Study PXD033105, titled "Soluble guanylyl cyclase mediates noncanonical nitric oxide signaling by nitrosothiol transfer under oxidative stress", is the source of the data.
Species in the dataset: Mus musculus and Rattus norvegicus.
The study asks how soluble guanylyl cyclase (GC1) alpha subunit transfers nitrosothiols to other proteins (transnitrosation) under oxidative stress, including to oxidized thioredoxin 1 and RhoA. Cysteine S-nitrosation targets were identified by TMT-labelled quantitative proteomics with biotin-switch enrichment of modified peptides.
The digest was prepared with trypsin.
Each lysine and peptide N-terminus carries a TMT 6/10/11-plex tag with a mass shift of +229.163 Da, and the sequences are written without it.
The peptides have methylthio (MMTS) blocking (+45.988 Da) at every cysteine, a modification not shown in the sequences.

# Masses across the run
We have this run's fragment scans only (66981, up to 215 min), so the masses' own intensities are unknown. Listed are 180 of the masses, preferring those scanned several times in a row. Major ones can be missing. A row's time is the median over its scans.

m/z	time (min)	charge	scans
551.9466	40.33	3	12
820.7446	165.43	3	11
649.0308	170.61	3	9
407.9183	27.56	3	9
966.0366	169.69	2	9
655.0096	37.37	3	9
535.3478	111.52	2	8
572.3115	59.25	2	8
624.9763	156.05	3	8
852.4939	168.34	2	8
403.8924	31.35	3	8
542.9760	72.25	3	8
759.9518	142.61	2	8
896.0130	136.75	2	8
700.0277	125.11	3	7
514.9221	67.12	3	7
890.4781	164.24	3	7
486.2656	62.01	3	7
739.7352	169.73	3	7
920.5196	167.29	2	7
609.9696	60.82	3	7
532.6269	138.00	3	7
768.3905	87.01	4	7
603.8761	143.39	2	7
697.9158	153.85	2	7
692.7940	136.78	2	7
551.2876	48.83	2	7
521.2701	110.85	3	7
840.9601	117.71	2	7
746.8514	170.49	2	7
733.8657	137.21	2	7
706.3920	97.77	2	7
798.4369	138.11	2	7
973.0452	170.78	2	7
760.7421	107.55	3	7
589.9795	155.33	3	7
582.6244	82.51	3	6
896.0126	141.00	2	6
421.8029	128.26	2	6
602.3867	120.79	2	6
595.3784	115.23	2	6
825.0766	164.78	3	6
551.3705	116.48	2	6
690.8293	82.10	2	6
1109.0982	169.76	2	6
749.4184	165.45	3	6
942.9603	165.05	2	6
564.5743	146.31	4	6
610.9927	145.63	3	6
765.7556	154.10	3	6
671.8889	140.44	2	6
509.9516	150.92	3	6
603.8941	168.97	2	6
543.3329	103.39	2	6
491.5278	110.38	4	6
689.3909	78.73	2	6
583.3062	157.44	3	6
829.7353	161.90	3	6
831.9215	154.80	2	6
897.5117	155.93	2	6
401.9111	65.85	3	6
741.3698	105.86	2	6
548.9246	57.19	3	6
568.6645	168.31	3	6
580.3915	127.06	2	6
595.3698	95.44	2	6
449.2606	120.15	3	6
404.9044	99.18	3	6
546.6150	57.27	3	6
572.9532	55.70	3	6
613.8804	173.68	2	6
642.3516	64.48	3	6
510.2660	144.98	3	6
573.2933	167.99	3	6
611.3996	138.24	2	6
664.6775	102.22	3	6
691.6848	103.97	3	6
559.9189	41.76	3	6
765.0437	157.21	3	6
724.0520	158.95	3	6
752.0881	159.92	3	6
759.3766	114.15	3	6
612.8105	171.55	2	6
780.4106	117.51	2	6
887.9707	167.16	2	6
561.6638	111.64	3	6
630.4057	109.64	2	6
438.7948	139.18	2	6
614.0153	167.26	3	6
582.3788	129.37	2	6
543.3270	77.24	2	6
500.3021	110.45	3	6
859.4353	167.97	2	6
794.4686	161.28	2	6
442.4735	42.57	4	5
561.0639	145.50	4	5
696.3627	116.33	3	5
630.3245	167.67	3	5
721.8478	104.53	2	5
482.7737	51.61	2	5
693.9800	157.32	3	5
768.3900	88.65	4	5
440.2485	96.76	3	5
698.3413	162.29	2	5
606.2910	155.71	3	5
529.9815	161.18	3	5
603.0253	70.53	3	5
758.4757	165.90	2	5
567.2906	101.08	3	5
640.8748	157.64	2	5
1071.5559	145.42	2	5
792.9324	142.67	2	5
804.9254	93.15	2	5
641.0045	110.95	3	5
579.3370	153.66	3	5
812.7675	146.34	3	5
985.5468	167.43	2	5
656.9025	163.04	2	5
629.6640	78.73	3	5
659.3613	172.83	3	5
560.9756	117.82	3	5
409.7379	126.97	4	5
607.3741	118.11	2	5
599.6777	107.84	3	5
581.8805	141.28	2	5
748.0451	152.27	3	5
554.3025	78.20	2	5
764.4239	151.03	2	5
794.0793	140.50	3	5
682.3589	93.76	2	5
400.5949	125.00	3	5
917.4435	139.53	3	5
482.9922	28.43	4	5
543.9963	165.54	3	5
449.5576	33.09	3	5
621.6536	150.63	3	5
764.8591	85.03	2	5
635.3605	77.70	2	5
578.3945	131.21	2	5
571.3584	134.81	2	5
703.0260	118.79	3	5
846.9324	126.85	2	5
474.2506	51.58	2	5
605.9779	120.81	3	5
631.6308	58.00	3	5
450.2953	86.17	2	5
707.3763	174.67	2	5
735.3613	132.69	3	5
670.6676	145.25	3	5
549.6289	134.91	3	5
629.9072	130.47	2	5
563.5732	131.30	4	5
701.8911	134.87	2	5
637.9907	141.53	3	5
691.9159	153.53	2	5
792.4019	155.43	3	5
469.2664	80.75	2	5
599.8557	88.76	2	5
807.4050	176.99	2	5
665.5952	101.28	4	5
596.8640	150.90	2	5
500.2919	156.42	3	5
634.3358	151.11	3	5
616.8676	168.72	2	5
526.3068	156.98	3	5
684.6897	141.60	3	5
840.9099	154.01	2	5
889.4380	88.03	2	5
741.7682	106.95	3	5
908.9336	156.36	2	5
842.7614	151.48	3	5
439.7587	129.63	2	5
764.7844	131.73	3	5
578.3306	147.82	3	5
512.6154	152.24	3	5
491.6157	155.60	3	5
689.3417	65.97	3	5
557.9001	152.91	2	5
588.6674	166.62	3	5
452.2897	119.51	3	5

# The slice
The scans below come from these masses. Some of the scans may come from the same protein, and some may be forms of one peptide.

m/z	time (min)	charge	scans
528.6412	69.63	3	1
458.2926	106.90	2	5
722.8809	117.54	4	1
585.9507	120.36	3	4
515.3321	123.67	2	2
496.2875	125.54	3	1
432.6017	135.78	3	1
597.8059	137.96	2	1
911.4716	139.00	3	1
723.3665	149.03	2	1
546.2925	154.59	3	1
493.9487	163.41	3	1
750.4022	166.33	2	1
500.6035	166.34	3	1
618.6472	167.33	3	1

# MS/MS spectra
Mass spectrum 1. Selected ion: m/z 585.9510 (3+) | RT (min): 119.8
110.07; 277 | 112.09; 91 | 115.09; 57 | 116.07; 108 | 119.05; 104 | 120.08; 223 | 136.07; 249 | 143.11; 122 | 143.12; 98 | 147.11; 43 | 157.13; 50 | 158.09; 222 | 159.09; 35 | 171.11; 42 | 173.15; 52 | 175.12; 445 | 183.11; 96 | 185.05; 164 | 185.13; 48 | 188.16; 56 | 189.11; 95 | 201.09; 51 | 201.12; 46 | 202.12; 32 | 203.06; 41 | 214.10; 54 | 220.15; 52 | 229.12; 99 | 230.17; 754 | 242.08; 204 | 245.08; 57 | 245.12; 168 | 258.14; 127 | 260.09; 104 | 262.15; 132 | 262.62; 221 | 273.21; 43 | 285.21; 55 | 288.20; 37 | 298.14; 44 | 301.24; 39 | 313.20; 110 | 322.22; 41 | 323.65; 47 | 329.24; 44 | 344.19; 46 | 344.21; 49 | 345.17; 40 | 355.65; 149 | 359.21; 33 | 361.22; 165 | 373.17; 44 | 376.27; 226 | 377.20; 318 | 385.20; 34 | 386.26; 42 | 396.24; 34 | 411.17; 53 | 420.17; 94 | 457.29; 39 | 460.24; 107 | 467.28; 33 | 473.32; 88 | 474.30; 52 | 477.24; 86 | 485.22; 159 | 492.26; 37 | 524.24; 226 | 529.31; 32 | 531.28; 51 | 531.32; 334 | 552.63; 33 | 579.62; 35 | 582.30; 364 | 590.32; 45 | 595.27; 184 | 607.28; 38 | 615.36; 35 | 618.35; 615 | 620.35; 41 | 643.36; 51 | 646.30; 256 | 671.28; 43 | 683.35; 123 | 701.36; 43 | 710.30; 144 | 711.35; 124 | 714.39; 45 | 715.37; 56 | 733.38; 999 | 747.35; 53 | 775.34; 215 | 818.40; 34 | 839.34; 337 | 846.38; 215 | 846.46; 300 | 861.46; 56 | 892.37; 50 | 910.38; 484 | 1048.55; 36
Interpreted peaks: 175.12 y1, 262.15 y2, 361.22 y3, 474.30 y4, 531.32 y5, 618.35 y6, 733.38 y7, 846.46 y8, 377.20 b1, 524.24 b2, 595.27 b3, 710.30 b4, 839.34 b5, 910.38 b6, 158.09 y1-NH3, 245.12 y2-NH3, 344.19 y3-NH3, 715.37 y7-H2O, 460.24 b2-CH4SO, 646.30 b4-CH4SO, 775.34 b5-CH4SO, 846.38 b6-CH4SO, 892.37 b6-H2O, 143.12 internal GL-CO, 157.13 internal AL-CO, 171.11 internal GL, 185.05 internal DS-H2O, 185.13 internal AL, 201.09 internal EA, 201.12 internal LD-CO, 203.06 internal DS, 229.12 internal LD, 242.08 internal DSG-H2O, 245.08 internal DE, 258.14 internal SGL, 260.09 internal DSG, 373.17 internal LDSG, 112.09 imm. R-NH3, 230.17 whole tag
Proposed sequence: M[Oxidation]M[Oxidation]ADEALDSGLVSR
Match confidence: very strong
Protein: Delta(3,5)-Delta(2,4)-dienoyl-CoA isomerase, mitochondrial (Ech1, Q62651, Rattus norvegicus)

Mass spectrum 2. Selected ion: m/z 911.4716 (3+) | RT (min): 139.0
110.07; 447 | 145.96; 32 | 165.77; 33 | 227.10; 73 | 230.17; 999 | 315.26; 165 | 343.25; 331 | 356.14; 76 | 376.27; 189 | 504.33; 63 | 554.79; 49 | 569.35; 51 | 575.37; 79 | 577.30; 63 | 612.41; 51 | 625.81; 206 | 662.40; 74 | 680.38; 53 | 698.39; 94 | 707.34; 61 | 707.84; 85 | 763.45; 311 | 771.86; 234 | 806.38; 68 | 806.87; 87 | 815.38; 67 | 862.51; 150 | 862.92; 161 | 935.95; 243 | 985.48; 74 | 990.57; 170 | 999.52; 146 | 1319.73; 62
Interpreted peaks: 376.27 y1, 504.33 y2, 575.37 y3, 662.40 y4, 763.45 y5, 862.51 y6, 990.57 y7, 1319.73 y10, 343.25 b1, 569.35 b3, 698.39 b4, 999.52 b7, 625.81 b9^2+, 707.34 b10^2+, 771.86 b11^2+, 815.38 b12^2+, 935.95 b14^2+, 985.48 b15^2+, 680.38 b4-H2O, 806.38 b12-H2O^2+, 806.87 b12-NH3^2+, 862.92 b13-H2O^2+, 315.26 a1, 227.10 internal PE, 356.14 internal PEE, 110.07 imm. H, 230.17 whole tag, 707.84 b10^2+ isotope
Proposed sequence: IPEEVSDHNYESIQVTSAQK
Match confidence: very strong
Protein: Delta(3,5)-Delta(2,4)-dienoyl-CoA isomerase, mitochondrial (Ech1, Q62651, Rattus norvegicus)

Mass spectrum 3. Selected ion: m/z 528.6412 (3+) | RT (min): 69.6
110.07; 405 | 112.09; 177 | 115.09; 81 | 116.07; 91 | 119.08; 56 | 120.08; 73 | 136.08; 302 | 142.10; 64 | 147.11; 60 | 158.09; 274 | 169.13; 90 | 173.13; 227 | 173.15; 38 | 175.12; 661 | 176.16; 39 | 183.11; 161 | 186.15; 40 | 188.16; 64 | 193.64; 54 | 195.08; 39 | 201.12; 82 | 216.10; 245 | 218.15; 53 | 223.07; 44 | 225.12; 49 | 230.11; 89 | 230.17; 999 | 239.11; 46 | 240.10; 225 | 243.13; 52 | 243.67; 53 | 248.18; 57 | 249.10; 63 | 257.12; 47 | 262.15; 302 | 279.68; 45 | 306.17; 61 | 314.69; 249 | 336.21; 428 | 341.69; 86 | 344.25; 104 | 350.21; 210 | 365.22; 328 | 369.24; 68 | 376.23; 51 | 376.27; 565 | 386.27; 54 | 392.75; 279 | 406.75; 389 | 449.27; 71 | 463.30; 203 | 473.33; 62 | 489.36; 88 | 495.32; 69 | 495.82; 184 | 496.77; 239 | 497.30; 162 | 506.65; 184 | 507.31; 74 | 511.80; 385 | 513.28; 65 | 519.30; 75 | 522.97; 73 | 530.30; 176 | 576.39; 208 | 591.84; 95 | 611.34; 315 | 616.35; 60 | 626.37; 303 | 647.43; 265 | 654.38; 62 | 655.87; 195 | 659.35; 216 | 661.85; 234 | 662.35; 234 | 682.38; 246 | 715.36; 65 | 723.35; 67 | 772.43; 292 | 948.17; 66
Interpreted peaks: 175.12 y1, 530.30 y4, 659.35 y5, 772.43 y6, 386.27 b1, 193.64 b1^2+, 314.69 b3^2+, 350.21 b4^2+, 406.75 b5^2+, 591.84 b8^2+, 655.87 b9^2+, 158.09 y1-NH3, 513.28 y4-NH3, 497.30 b2-NH3, 611.34 b3-NH3, 306.17 b3-NH3^2+, 682.38 b4-NH3, 341.69 b4-NH3^2+, 519.30 b7-NH3^2+, 522.97 precursor-NH3^3+, 112.09 imm. R-NH3, 230.17 whole tag
Proposed sequence: RQNALLEQQVR
Match confidence: very strong
Protein: Protein max (Max, P52164, Rattus norvegicus)

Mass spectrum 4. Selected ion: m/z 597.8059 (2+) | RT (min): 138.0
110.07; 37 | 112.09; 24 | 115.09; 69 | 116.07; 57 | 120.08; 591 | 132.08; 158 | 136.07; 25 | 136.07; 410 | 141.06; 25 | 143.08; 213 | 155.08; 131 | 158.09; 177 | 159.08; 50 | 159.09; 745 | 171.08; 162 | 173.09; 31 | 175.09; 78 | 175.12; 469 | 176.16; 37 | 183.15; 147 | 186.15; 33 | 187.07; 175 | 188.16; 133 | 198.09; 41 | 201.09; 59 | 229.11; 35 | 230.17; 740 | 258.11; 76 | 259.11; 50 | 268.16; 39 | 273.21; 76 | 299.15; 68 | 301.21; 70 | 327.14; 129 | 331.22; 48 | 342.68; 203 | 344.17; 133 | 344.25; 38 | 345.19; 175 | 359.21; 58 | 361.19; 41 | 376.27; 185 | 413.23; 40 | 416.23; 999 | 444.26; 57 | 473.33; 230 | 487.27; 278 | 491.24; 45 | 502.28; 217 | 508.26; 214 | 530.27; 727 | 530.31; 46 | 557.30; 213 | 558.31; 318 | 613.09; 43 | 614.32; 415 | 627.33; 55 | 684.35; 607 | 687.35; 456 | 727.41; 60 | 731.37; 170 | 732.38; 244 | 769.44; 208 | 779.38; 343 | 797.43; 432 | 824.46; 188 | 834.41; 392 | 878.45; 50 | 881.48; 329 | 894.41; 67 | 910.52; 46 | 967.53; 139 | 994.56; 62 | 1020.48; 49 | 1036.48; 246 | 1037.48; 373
Interpreted peaks: 175.12 y1, 361.19 y2, 508.26 y3, 779.38 y6, 894.41 y7, 301.21 b1, 416.23 b2, 487.27 b3, 558.31 b4, 687.35 b5, 834.41 b6, 158.09 y1-NH3, 344.17 y2-NH3, 491.24 y3-NH3, 273.21 a1, 530.31 a4, 258.11 internal DAA, 112.09 imm. R-NH3, 120.08 imm. F, 159.09 imm. W, 230.17 whole tag
Proposed sequence: ADAAEFWR
Match confidence: very strong
Protein: E3 ubiquitin-protein ligase CBL-B (Cblb, Q8K4S7, Rattus norvegicus) (or a close relative)

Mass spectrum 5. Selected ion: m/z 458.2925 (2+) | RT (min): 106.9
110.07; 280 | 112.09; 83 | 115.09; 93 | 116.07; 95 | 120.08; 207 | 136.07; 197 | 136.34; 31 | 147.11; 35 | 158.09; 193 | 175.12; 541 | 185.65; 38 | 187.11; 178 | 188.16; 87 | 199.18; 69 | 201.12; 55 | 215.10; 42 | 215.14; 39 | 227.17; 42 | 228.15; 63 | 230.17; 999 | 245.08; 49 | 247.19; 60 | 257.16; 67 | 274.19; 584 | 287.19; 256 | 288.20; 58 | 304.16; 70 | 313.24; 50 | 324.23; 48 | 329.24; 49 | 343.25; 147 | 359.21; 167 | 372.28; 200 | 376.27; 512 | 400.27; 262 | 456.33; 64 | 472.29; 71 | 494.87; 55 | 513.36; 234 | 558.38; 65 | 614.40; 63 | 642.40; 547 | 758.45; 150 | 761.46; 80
Interpreted peaks: none made
Proposed sequence: unassigned

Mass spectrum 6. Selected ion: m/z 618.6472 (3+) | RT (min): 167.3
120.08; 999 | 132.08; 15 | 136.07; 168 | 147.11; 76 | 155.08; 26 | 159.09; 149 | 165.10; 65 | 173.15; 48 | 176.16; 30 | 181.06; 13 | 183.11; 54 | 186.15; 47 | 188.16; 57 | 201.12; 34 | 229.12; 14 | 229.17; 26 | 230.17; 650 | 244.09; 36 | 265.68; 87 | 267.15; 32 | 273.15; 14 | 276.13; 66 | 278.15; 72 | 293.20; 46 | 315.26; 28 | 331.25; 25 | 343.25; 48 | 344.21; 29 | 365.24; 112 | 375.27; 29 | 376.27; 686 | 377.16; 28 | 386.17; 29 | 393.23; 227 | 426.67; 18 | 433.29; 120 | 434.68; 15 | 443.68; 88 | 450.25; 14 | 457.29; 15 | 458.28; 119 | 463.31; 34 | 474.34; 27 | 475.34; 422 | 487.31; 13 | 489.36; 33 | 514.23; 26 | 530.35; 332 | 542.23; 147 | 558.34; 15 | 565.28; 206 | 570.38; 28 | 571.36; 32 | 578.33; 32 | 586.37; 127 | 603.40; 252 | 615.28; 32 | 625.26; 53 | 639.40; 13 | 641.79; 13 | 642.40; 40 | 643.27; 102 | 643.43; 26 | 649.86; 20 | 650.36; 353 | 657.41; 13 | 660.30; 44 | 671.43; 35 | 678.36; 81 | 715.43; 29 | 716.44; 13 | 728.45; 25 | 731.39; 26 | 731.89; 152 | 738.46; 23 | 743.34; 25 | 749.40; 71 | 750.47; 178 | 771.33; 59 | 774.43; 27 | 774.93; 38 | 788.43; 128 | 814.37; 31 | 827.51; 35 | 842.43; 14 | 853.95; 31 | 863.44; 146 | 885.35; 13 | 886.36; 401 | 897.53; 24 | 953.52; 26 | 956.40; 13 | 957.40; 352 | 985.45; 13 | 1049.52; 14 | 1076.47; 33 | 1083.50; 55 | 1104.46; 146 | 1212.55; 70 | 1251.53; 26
Interpreted peaks: 376.27 y1, 475.34 y2, 603.40 y3, 750.47 y4, 897.53 y5, 393.23 b1, 542.23 b2, 643.27 b3, 771.33 b4, 886.36 b5, 957.40 b6, 1104.46 b7, 1251.53 b8, 586.37 y3-NH3, 625.26 b3-H2O, 365.24 a1, 514.23 a2, 615.28 a3, 743.34 a4, 1076.47 a7, 244.09 internal QD, 276.13 internal FQ, 120.08 imm. F, 136.07 imm. Y, 230.17 whole tag
Proposed sequence: YCTQDAFFQVK
Match confidence: very strong
Protein: Delta(3,5)-Delta(2,4)-dienoyl-CoA isomerase, mitochondrial (Ech1, Q62651, Rattus norvegicus)

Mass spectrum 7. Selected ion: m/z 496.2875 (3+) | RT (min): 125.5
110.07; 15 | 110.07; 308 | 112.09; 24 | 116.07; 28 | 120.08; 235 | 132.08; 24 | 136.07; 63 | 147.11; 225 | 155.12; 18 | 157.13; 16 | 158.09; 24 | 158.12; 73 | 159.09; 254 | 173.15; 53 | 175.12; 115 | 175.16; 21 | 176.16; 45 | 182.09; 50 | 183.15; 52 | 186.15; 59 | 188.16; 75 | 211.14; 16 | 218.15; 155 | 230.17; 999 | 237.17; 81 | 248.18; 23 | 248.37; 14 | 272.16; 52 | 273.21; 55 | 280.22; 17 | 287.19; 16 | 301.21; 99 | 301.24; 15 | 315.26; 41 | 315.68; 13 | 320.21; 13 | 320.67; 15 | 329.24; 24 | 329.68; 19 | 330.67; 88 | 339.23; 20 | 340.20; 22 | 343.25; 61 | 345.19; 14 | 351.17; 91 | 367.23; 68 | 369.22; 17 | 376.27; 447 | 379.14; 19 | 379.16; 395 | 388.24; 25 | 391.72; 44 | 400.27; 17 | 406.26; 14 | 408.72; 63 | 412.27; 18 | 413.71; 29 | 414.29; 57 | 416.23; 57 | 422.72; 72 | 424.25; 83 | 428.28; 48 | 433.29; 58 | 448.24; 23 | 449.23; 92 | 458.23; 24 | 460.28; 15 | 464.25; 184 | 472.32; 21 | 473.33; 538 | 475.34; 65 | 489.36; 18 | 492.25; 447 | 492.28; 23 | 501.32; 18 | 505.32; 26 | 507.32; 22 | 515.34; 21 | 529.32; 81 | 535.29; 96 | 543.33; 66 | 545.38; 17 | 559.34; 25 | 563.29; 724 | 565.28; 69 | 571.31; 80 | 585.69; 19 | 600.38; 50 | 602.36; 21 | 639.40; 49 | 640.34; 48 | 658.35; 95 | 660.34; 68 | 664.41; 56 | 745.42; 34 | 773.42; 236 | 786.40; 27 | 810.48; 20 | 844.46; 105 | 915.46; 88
Interpreted peaks: 376.27 y1, 473.33 y2, 237.17 y2^2+, 367.23 b1, 424.25 b2, 571.31 b3, 658.35 b4, 329.68 b4^2+, 422.72 b5^2+, 915.46 b6, 458.23 b6^2+, 640.34 b4-H2O, 320.67 b4-H2O^2+, 413.71 b5-H2O^2+, 449.23 b6-H2O^2+, 339.23 a1, 543.33 a3, 110.07 imm. H, 120.08 imm. F, 159.09 imm. W, 230.17 whole tag
Proposed sequence: HGFSWAVPK
Match confidence: very strong
Protein: Rho GTPase-activating protein 7 (Dlc1, Q63744, Rattus norvegicus)

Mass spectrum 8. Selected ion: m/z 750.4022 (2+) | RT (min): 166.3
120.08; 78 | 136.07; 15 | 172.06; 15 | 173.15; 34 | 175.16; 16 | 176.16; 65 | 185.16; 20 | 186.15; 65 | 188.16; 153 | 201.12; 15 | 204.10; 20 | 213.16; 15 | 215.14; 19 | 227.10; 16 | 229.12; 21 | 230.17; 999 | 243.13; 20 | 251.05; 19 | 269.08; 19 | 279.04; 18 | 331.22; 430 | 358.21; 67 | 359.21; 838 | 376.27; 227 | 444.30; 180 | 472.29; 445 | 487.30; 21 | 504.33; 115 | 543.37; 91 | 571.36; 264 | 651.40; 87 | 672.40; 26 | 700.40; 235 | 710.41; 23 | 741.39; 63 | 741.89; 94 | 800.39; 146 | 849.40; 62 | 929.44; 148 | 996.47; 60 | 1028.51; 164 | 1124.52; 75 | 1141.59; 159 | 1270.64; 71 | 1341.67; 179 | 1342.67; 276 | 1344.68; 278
Interpreted peaks: 376.27 y1, 504.33 y2, 651.40 y3, 800.39 y4, 929.44 y5, 1028.51 y6, 1141.59 y7, 359.21 b1, 472.29 b2, 571.36 b3, 700.40 b4, 849.40 b5, 996.47 b6, 1124.52 b7, 487.30 y2-NH3, 331.22 a1, 444.30 a2, 543.37 a3, 672.40 a4, 741.39 precursor-H2O^2+, 741.89 precursor-NH3^2+, 185.16 internal LV-CO, 201.12 internal VE-CO, 213.16 internal LV, 229.12 internal VE, 251.05 internal EC-CO, 279.04 internal EC, 120.08 imm. F, 230.17 whole tag
Proposed sequence: ELVECFQK
Match confidence: very strong
Protein: Delta(3,5)-Delta(2,4)-dienoyl-CoA isomerase, mitochondrial (Ech1, Q62651, Rattus norvegicus)

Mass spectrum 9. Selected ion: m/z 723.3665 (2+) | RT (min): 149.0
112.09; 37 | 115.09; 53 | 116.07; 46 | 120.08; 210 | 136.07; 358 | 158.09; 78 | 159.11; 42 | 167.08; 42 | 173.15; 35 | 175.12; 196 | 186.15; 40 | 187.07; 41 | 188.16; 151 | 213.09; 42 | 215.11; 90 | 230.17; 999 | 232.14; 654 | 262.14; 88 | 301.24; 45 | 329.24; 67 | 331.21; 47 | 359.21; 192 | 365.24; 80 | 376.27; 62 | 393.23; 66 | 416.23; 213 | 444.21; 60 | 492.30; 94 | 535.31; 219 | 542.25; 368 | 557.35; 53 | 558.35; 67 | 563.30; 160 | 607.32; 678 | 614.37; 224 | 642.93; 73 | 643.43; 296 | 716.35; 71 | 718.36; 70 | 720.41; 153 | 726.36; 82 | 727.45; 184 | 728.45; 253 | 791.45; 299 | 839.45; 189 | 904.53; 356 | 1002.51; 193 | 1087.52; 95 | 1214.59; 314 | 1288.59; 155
Interpreted peaks: 175.12 y1, 232.14 y2, 444.21 y4, 1087.52 y9, 359.21 b1, 416.23 b2, 563.30 b3, 726.36 b4, 839.45 b5, 1002.51 b6, 1214.59 b8, 158.09 y1-NH3, 215.11 y2-NH3, 331.21 a1, 535.31 a3, 112.09 imm. R-NH3, 120.08 imm. F, 136.07 imm. Y, 230.17 whole tag
Proposed sequence: EGFYLYPDGR
Match confidence: very strong
Protein: E3 ubiquitin-protein ligase CBL-B (Cblb, Q8K4S7, Rattus norvegicus)

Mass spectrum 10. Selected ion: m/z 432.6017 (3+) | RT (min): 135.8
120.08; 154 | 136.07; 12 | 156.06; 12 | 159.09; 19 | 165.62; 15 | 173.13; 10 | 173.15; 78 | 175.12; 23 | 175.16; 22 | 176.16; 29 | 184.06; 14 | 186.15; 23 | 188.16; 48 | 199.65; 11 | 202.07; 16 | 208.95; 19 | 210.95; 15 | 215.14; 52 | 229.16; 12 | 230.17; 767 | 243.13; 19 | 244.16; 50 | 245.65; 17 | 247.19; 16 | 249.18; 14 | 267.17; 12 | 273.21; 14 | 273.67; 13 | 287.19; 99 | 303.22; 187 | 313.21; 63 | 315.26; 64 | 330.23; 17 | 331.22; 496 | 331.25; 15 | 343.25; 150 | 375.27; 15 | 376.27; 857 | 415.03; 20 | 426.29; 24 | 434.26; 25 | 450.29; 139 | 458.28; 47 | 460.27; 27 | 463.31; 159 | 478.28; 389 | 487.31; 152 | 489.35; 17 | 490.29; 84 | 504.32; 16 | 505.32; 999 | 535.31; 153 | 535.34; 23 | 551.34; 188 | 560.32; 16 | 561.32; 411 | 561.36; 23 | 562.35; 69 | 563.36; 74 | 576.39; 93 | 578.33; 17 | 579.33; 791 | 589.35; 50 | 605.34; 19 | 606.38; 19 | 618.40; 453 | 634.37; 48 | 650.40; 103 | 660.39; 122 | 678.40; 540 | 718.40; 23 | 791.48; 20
Interpreted peaks: 376.27 y1, 505.32 y2, 618.40 y3, 331.22 b1, 478.28 b2, 579.33 b3, 678.40 b4, 791.48 b5, 487.31 y2-H2O, 244.16 y2-H2O^2+, 460.27 b2-H2O, 561.32 b3-H2O, 660.39 b4-H2O, 303.22 a1, 450.29 a2, 551.34 a3, 650.40 a4, 215.14 internal IE-CO, 243.13 internal IE, 120.08 imm. F, 230.17 whole tag
Proposed sequence: TFTVIEK
Match confidence: very strong
Protein: Delta(3,5)-Delta(2,4)-dienoyl-CoA isomerase, mitochondrial (Ech1, Q62651, Rattus norvegicus)

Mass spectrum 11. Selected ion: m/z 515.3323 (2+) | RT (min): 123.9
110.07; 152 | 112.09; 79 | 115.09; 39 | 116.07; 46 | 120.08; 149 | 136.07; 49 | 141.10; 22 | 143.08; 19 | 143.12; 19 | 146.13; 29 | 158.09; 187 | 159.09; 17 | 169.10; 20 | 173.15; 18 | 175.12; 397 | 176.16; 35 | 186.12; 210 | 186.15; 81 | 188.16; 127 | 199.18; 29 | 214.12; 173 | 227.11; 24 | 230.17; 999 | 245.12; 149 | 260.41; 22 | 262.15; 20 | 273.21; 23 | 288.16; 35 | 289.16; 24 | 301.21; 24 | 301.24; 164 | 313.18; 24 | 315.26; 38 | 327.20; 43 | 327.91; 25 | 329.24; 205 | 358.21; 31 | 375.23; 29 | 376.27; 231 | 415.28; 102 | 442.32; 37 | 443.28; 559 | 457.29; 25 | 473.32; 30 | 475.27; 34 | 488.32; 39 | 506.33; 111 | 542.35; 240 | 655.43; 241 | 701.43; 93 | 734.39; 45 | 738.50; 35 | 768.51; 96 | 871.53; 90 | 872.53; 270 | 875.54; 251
Interpreted peaks: 175.12 y1, 262.15 y2, 375.23 y3, 488.32 y4, 701.43 y6, 329.24 b1, 443.28 b2, 542.35 b3, 655.43 b4, 768.51 b5, 158.09 y1-NH3, 245.12 y2-NH3, 358.21 y3-NH3, 301.24 a1, 415.28 a2, 506.33 precursor-H2O^2+, 186.12 internal NV-CO, 214.12 internal NV, 327.20 internal NVL, 112.09 imm. R-NH3, 230.17 whole tag
Proposed sequence: VNVLLSR
Match confidence: very strong
Protein: Rho GTPase-activating protein 7 (Dlc1, Q63744, Rattus norvegicus)

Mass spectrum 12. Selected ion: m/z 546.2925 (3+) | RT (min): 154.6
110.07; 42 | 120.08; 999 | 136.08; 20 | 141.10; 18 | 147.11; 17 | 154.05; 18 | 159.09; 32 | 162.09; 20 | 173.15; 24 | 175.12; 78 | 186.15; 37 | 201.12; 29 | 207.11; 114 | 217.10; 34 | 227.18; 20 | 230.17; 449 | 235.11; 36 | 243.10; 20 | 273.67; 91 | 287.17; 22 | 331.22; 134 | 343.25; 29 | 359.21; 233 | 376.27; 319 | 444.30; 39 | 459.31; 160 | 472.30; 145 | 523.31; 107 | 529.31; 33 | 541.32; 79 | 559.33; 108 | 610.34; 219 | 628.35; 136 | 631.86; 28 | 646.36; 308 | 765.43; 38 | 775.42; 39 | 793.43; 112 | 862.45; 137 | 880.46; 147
Interpreted peaks: 376.27 y1, 523.31 y2, 610.34 y3, 359.21 b1, 472.30 b2, 559.33 b3, 646.36 b4, 793.43 b5, 880.46 b6, 459.31 y2-CH4SO, 541.32 b3-H2O, 628.35 b4-H2O, 775.42 b5-H2O, 862.45 b6-H2O, 331.22 a1, 444.30 a2, 765.43 a5, 201.12 internal LS, 207.11 internal SF-CO, 217.10 internal SF-H2O, 235.11 internal SF, 120.08 imm. F, 230.17 whole tag
Proposed sequence: ELSSFSFSM[Oxidation]K
Match confidence: very strong
Protein: Rho GTPase-activating protein 7 (Dlc1, Q63744, Rattus norvegicus)

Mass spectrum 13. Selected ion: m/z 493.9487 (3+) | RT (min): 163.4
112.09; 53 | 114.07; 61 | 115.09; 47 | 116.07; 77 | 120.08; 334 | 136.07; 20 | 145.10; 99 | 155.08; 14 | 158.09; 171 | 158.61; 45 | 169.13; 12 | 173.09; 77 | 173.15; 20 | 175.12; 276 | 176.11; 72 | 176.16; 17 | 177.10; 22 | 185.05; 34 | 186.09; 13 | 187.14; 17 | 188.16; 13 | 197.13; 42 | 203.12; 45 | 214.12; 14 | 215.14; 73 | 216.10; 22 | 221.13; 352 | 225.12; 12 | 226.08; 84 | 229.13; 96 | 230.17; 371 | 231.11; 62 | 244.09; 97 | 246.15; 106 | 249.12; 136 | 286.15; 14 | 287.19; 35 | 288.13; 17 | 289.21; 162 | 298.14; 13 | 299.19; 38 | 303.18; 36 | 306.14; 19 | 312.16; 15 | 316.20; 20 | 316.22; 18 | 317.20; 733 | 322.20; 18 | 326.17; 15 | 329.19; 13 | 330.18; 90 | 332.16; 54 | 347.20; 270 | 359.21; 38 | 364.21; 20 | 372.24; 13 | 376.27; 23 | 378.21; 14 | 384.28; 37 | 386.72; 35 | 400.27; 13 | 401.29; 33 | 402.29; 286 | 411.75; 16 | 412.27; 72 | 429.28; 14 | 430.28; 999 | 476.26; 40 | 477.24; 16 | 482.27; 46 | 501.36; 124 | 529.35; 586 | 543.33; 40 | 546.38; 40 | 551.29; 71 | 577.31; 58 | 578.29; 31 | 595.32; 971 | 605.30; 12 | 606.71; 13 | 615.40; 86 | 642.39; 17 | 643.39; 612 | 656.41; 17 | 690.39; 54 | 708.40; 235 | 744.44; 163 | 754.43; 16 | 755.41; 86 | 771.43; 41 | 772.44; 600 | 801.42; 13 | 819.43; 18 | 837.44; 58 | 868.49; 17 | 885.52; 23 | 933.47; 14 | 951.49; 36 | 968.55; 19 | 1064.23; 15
Interpreted peaks: 175.12 y1, 246.15 y2, 347.20 y3, 595.32 y5, 708.40 y6, 837.44 y7, 951.49 y8, 317.20 b1, 430.28 b2, 529.35 b3, 643.39 b4, 772.44 b5, 885.52 b6, 158.09 y1-NH3, 229.13 y2-NH3, 329.19 y3-H2O, 330.18 y3-NH3, 476.26 y4-H2O, 477.24 y4-NH3, 577.31 y5-H2O, 578.29 y5-NH3, 690.39 y6-H2O, 819.43 y7-H2O, 933.47 y8-H2O, 412.27 b2-H2O, 754.43 b5-H2O, 755.41 b5-NH3, 868.49 b6-NH3, 968.55 b7-H2O, 289.21 a1, 402.29 a2, 501.36 a3, 615.40 a4, 744.44 a5, 145.10 internal TA-CO, 155.08 internal TA-H2O, 173.09 internal TA, 187.14 internal LT-CO, 197.13 internal LT-H2O, 214.12 internal VN, 215.14 internal LT, 216.10 internal NE-CO, 221.13 internal TF-CO, 226.08 internal NE-H2O, 231.11 internal TF-H2O, 244.09 internal NE, 249.12 internal TF, 112.09 imm. R-NH3, 120.08 imm. F, 230.17 whole tag
Proposed sequence: SLVNELTFTAR
Match confidence: very strong
Protein: Delta(3,5)-Delta(2,4)-dienoyl-CoA isomerase, mitochondrial (Ech1, Q62651, Rattus norvegicus)

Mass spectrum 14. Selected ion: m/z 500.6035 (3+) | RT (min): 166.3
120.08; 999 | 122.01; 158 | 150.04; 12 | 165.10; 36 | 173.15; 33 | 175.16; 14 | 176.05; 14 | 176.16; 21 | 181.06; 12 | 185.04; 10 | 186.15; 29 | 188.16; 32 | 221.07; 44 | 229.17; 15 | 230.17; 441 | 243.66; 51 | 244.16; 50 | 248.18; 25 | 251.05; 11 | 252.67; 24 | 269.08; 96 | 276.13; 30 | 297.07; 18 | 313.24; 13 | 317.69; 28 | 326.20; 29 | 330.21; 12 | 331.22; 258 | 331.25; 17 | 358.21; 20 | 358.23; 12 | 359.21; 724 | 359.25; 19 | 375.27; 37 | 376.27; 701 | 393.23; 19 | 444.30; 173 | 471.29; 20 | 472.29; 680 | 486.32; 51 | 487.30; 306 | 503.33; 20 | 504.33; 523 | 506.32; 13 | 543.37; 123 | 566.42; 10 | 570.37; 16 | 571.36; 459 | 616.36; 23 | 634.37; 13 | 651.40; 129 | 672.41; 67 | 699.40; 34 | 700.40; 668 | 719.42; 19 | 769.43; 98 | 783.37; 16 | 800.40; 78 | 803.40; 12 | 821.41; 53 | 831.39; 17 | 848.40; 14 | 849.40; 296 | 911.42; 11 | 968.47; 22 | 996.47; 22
The same neutral mass as scan 8, at another charge and at about the same time. Shared peaks include scan 8's b3, b4, b5, b6, y1, y2, y3 and y4.
Interpreted peaks: 376.27 y1, 504.33 y2, 252.67 y2^2+, 651.40 y3, 326.20 y3^2+, 800.40 y4, 359.21 b1, 472.29 b2, 571.36 b3, 700.40 b4, 849.40 b5, 996.47 b6, 359.25 y1-NH3, 486.32 y2-H2O, 487.30 y2-NH3, 244.16 y2-NH3^2+, 634.37 y3-NH3, 317.69 y3-NH3^2+, 783.37 y4-NH3, 911.42 y5-H2O, 831.39 b5-H2O, 331.22 a1, 444.30 a2, 543.37 a3, 672.41 a4, 821.41 a5, 968.47 a6, 269.08 internal CF-CO, 276.13 internal FQ, 297.07 internal CF, 120.08 imm. F, 230.17 whole tag
Proposed sequence: ELVECFQK
Match confidence: very strong
Protein: Delta(3,5)-Delta(2,4)-dienoyl-CoA isomerase, mitochondrial (Ech1, Q62651, Rattus norvegicus)

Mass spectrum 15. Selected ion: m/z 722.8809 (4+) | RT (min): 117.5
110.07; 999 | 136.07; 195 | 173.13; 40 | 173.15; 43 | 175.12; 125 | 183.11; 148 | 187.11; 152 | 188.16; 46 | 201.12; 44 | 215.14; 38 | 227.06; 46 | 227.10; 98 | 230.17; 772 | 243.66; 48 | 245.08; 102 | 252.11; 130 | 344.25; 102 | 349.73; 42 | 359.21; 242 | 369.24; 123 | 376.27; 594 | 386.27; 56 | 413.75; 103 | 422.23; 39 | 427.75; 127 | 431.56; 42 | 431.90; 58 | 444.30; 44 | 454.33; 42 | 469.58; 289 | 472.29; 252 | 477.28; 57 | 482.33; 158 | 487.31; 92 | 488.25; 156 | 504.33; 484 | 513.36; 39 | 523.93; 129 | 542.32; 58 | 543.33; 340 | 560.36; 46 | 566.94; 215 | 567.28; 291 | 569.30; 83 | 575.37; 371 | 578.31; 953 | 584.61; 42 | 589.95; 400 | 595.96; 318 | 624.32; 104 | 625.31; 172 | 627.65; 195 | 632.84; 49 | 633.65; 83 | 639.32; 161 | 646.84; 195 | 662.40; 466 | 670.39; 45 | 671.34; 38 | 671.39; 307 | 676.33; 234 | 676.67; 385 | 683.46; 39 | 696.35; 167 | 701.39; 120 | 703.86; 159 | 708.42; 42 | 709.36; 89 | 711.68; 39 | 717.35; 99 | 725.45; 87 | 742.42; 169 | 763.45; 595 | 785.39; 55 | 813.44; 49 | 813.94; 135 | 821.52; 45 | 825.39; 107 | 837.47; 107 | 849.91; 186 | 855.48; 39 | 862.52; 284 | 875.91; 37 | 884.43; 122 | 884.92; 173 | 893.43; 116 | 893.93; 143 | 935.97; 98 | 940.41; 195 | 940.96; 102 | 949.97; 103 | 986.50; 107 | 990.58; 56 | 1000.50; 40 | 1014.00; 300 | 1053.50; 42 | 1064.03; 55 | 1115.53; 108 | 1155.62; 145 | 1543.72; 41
Relative to scan 2, this peptide measures about 156.10 Da heavier. Recurring here: scan 2's y1, y2, y3, y4, y5, y6 and y7. Moved by the same mass, divided by the ion's charge: that scan's b3 to 725.45 (b4 here), b7 to 1155.62 (b8 here), b9^2+ to 703.86 (b10^2+ here), b10^2+ to 785.39 (b11^2+ here), b11^2+ to 849.91 (b12^2+ here).
Interpreted peaks: 376.27 y1, 504.33 y2, 575.37 y3, 662.40 y4, 763.45 y5, 862.52 y6, 990.58 y7, 386.27 b1, 725.45 b4, 427.75 b5^2+, 477.28 b6^2+, 1155.62 b8, 578.31 b8^2+, 646.84 b9^2+, 431.56 b9^3+, 703.86 b10^2+, 469.58 b10^3+, 785.39 b11^2+, 523.93 b11^3+, 849.91 b12^2+, 566.94 b12^3+, 893.43 b13^2+, 595.96 b13^3+, 949.97 b14^2+, 633.65 b14^3+, 1014.00 b15^2+, 676.33 b15^3+, 709.36 b16^3+, 487.31 y2-NH3, 543.33 y8-H2O^2+, 482.33 b2-NH3, 708.42 b4-NH3, 837.47 b5-NH3, 569.30 b8-H2O^2+, 884.43 b13-H2O^2+, 884.92 b13-NH3^2+, 940.96 b14-H2O^2+, 173.13 internal SI-CO, 183.11 internal SI-H2O, 187.11 internal VS, 201.12 internal SI, 227.10 internal PE, 252.11 internal HN, 110.07 imm. H, 136.07 imm. Y, 230.17 whole tag, 431.90 b9^3+ isotope, 567.28 b12^3+ isotope, 676.67 b15^3+ isotope, 893.93 b13^2+ isotope
Proposed sequence: RIPEEVSDHNYESIQVTSAQK
Match confidence: very strong
Protein: Delta(3,5)-Delta(2,4)-dienoyl-CoA isomerase, mitochondrial (Ech1, Q62651, Rattus norvegicus)

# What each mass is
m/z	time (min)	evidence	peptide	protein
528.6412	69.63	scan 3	RQNALLEQQVR	Max
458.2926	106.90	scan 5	unknown	-
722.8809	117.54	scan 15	RIPEEVSDHNYESIQVTSAQK	Ech1
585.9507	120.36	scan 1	M[Oxidation]M[Oxidation]ADEALDSGLVSR	Ech1
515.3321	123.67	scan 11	VNVLLSR	Dlc1
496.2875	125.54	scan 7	HGFSWAVPK	Dlc1
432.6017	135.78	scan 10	TFTVIEK	Ech1
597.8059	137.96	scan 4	ADAAEFWR	Cblb (or a close relative)
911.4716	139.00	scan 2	IPEEVSDHNYESIQVTSAQK	Ech1
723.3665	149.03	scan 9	EGFYLYPDGR	Cblb
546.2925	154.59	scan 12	ELSSFSFSM[Oxidation]K	Dlc1
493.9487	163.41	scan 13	SLVNELTFTAR	Ech1
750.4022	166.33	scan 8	ELVECFQK	Ech1
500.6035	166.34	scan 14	ELVECFQK	Ech1
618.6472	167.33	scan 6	YCTQDAFFQVK	Ech1

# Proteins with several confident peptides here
- Scans 1, 2, 6, 8, 10, 13, 14 and 15: 7 peptides of Delta(3,5)-Delta(2,4)-dienoyl-CoA isomerase, mitochondrial (Ech1, Q62651, Rattus norvegicus). These scans cover residues 44-64, 87-94, 151-157, 185-195, 219-229 and 231-244 of its 327 residues.
- Scans 4 and 9: 2 peptides of E3 ubiquitin-protein ligase CBL-B (Cblb, Q8K4S7, Rattus norvegicus). These scans cover residues 176-183 and 326-335 of its 938 residues. 1 of the peptides could also come from a close relative.
- Scans 7, 11 and 12: 3 peptides of Rho GTPase-activating protein 7 (Dlc1, Q63744, Rattus norvegicus). These scans cover residues 209-218, 615-623 and 1024-1030 of its 1091 residues.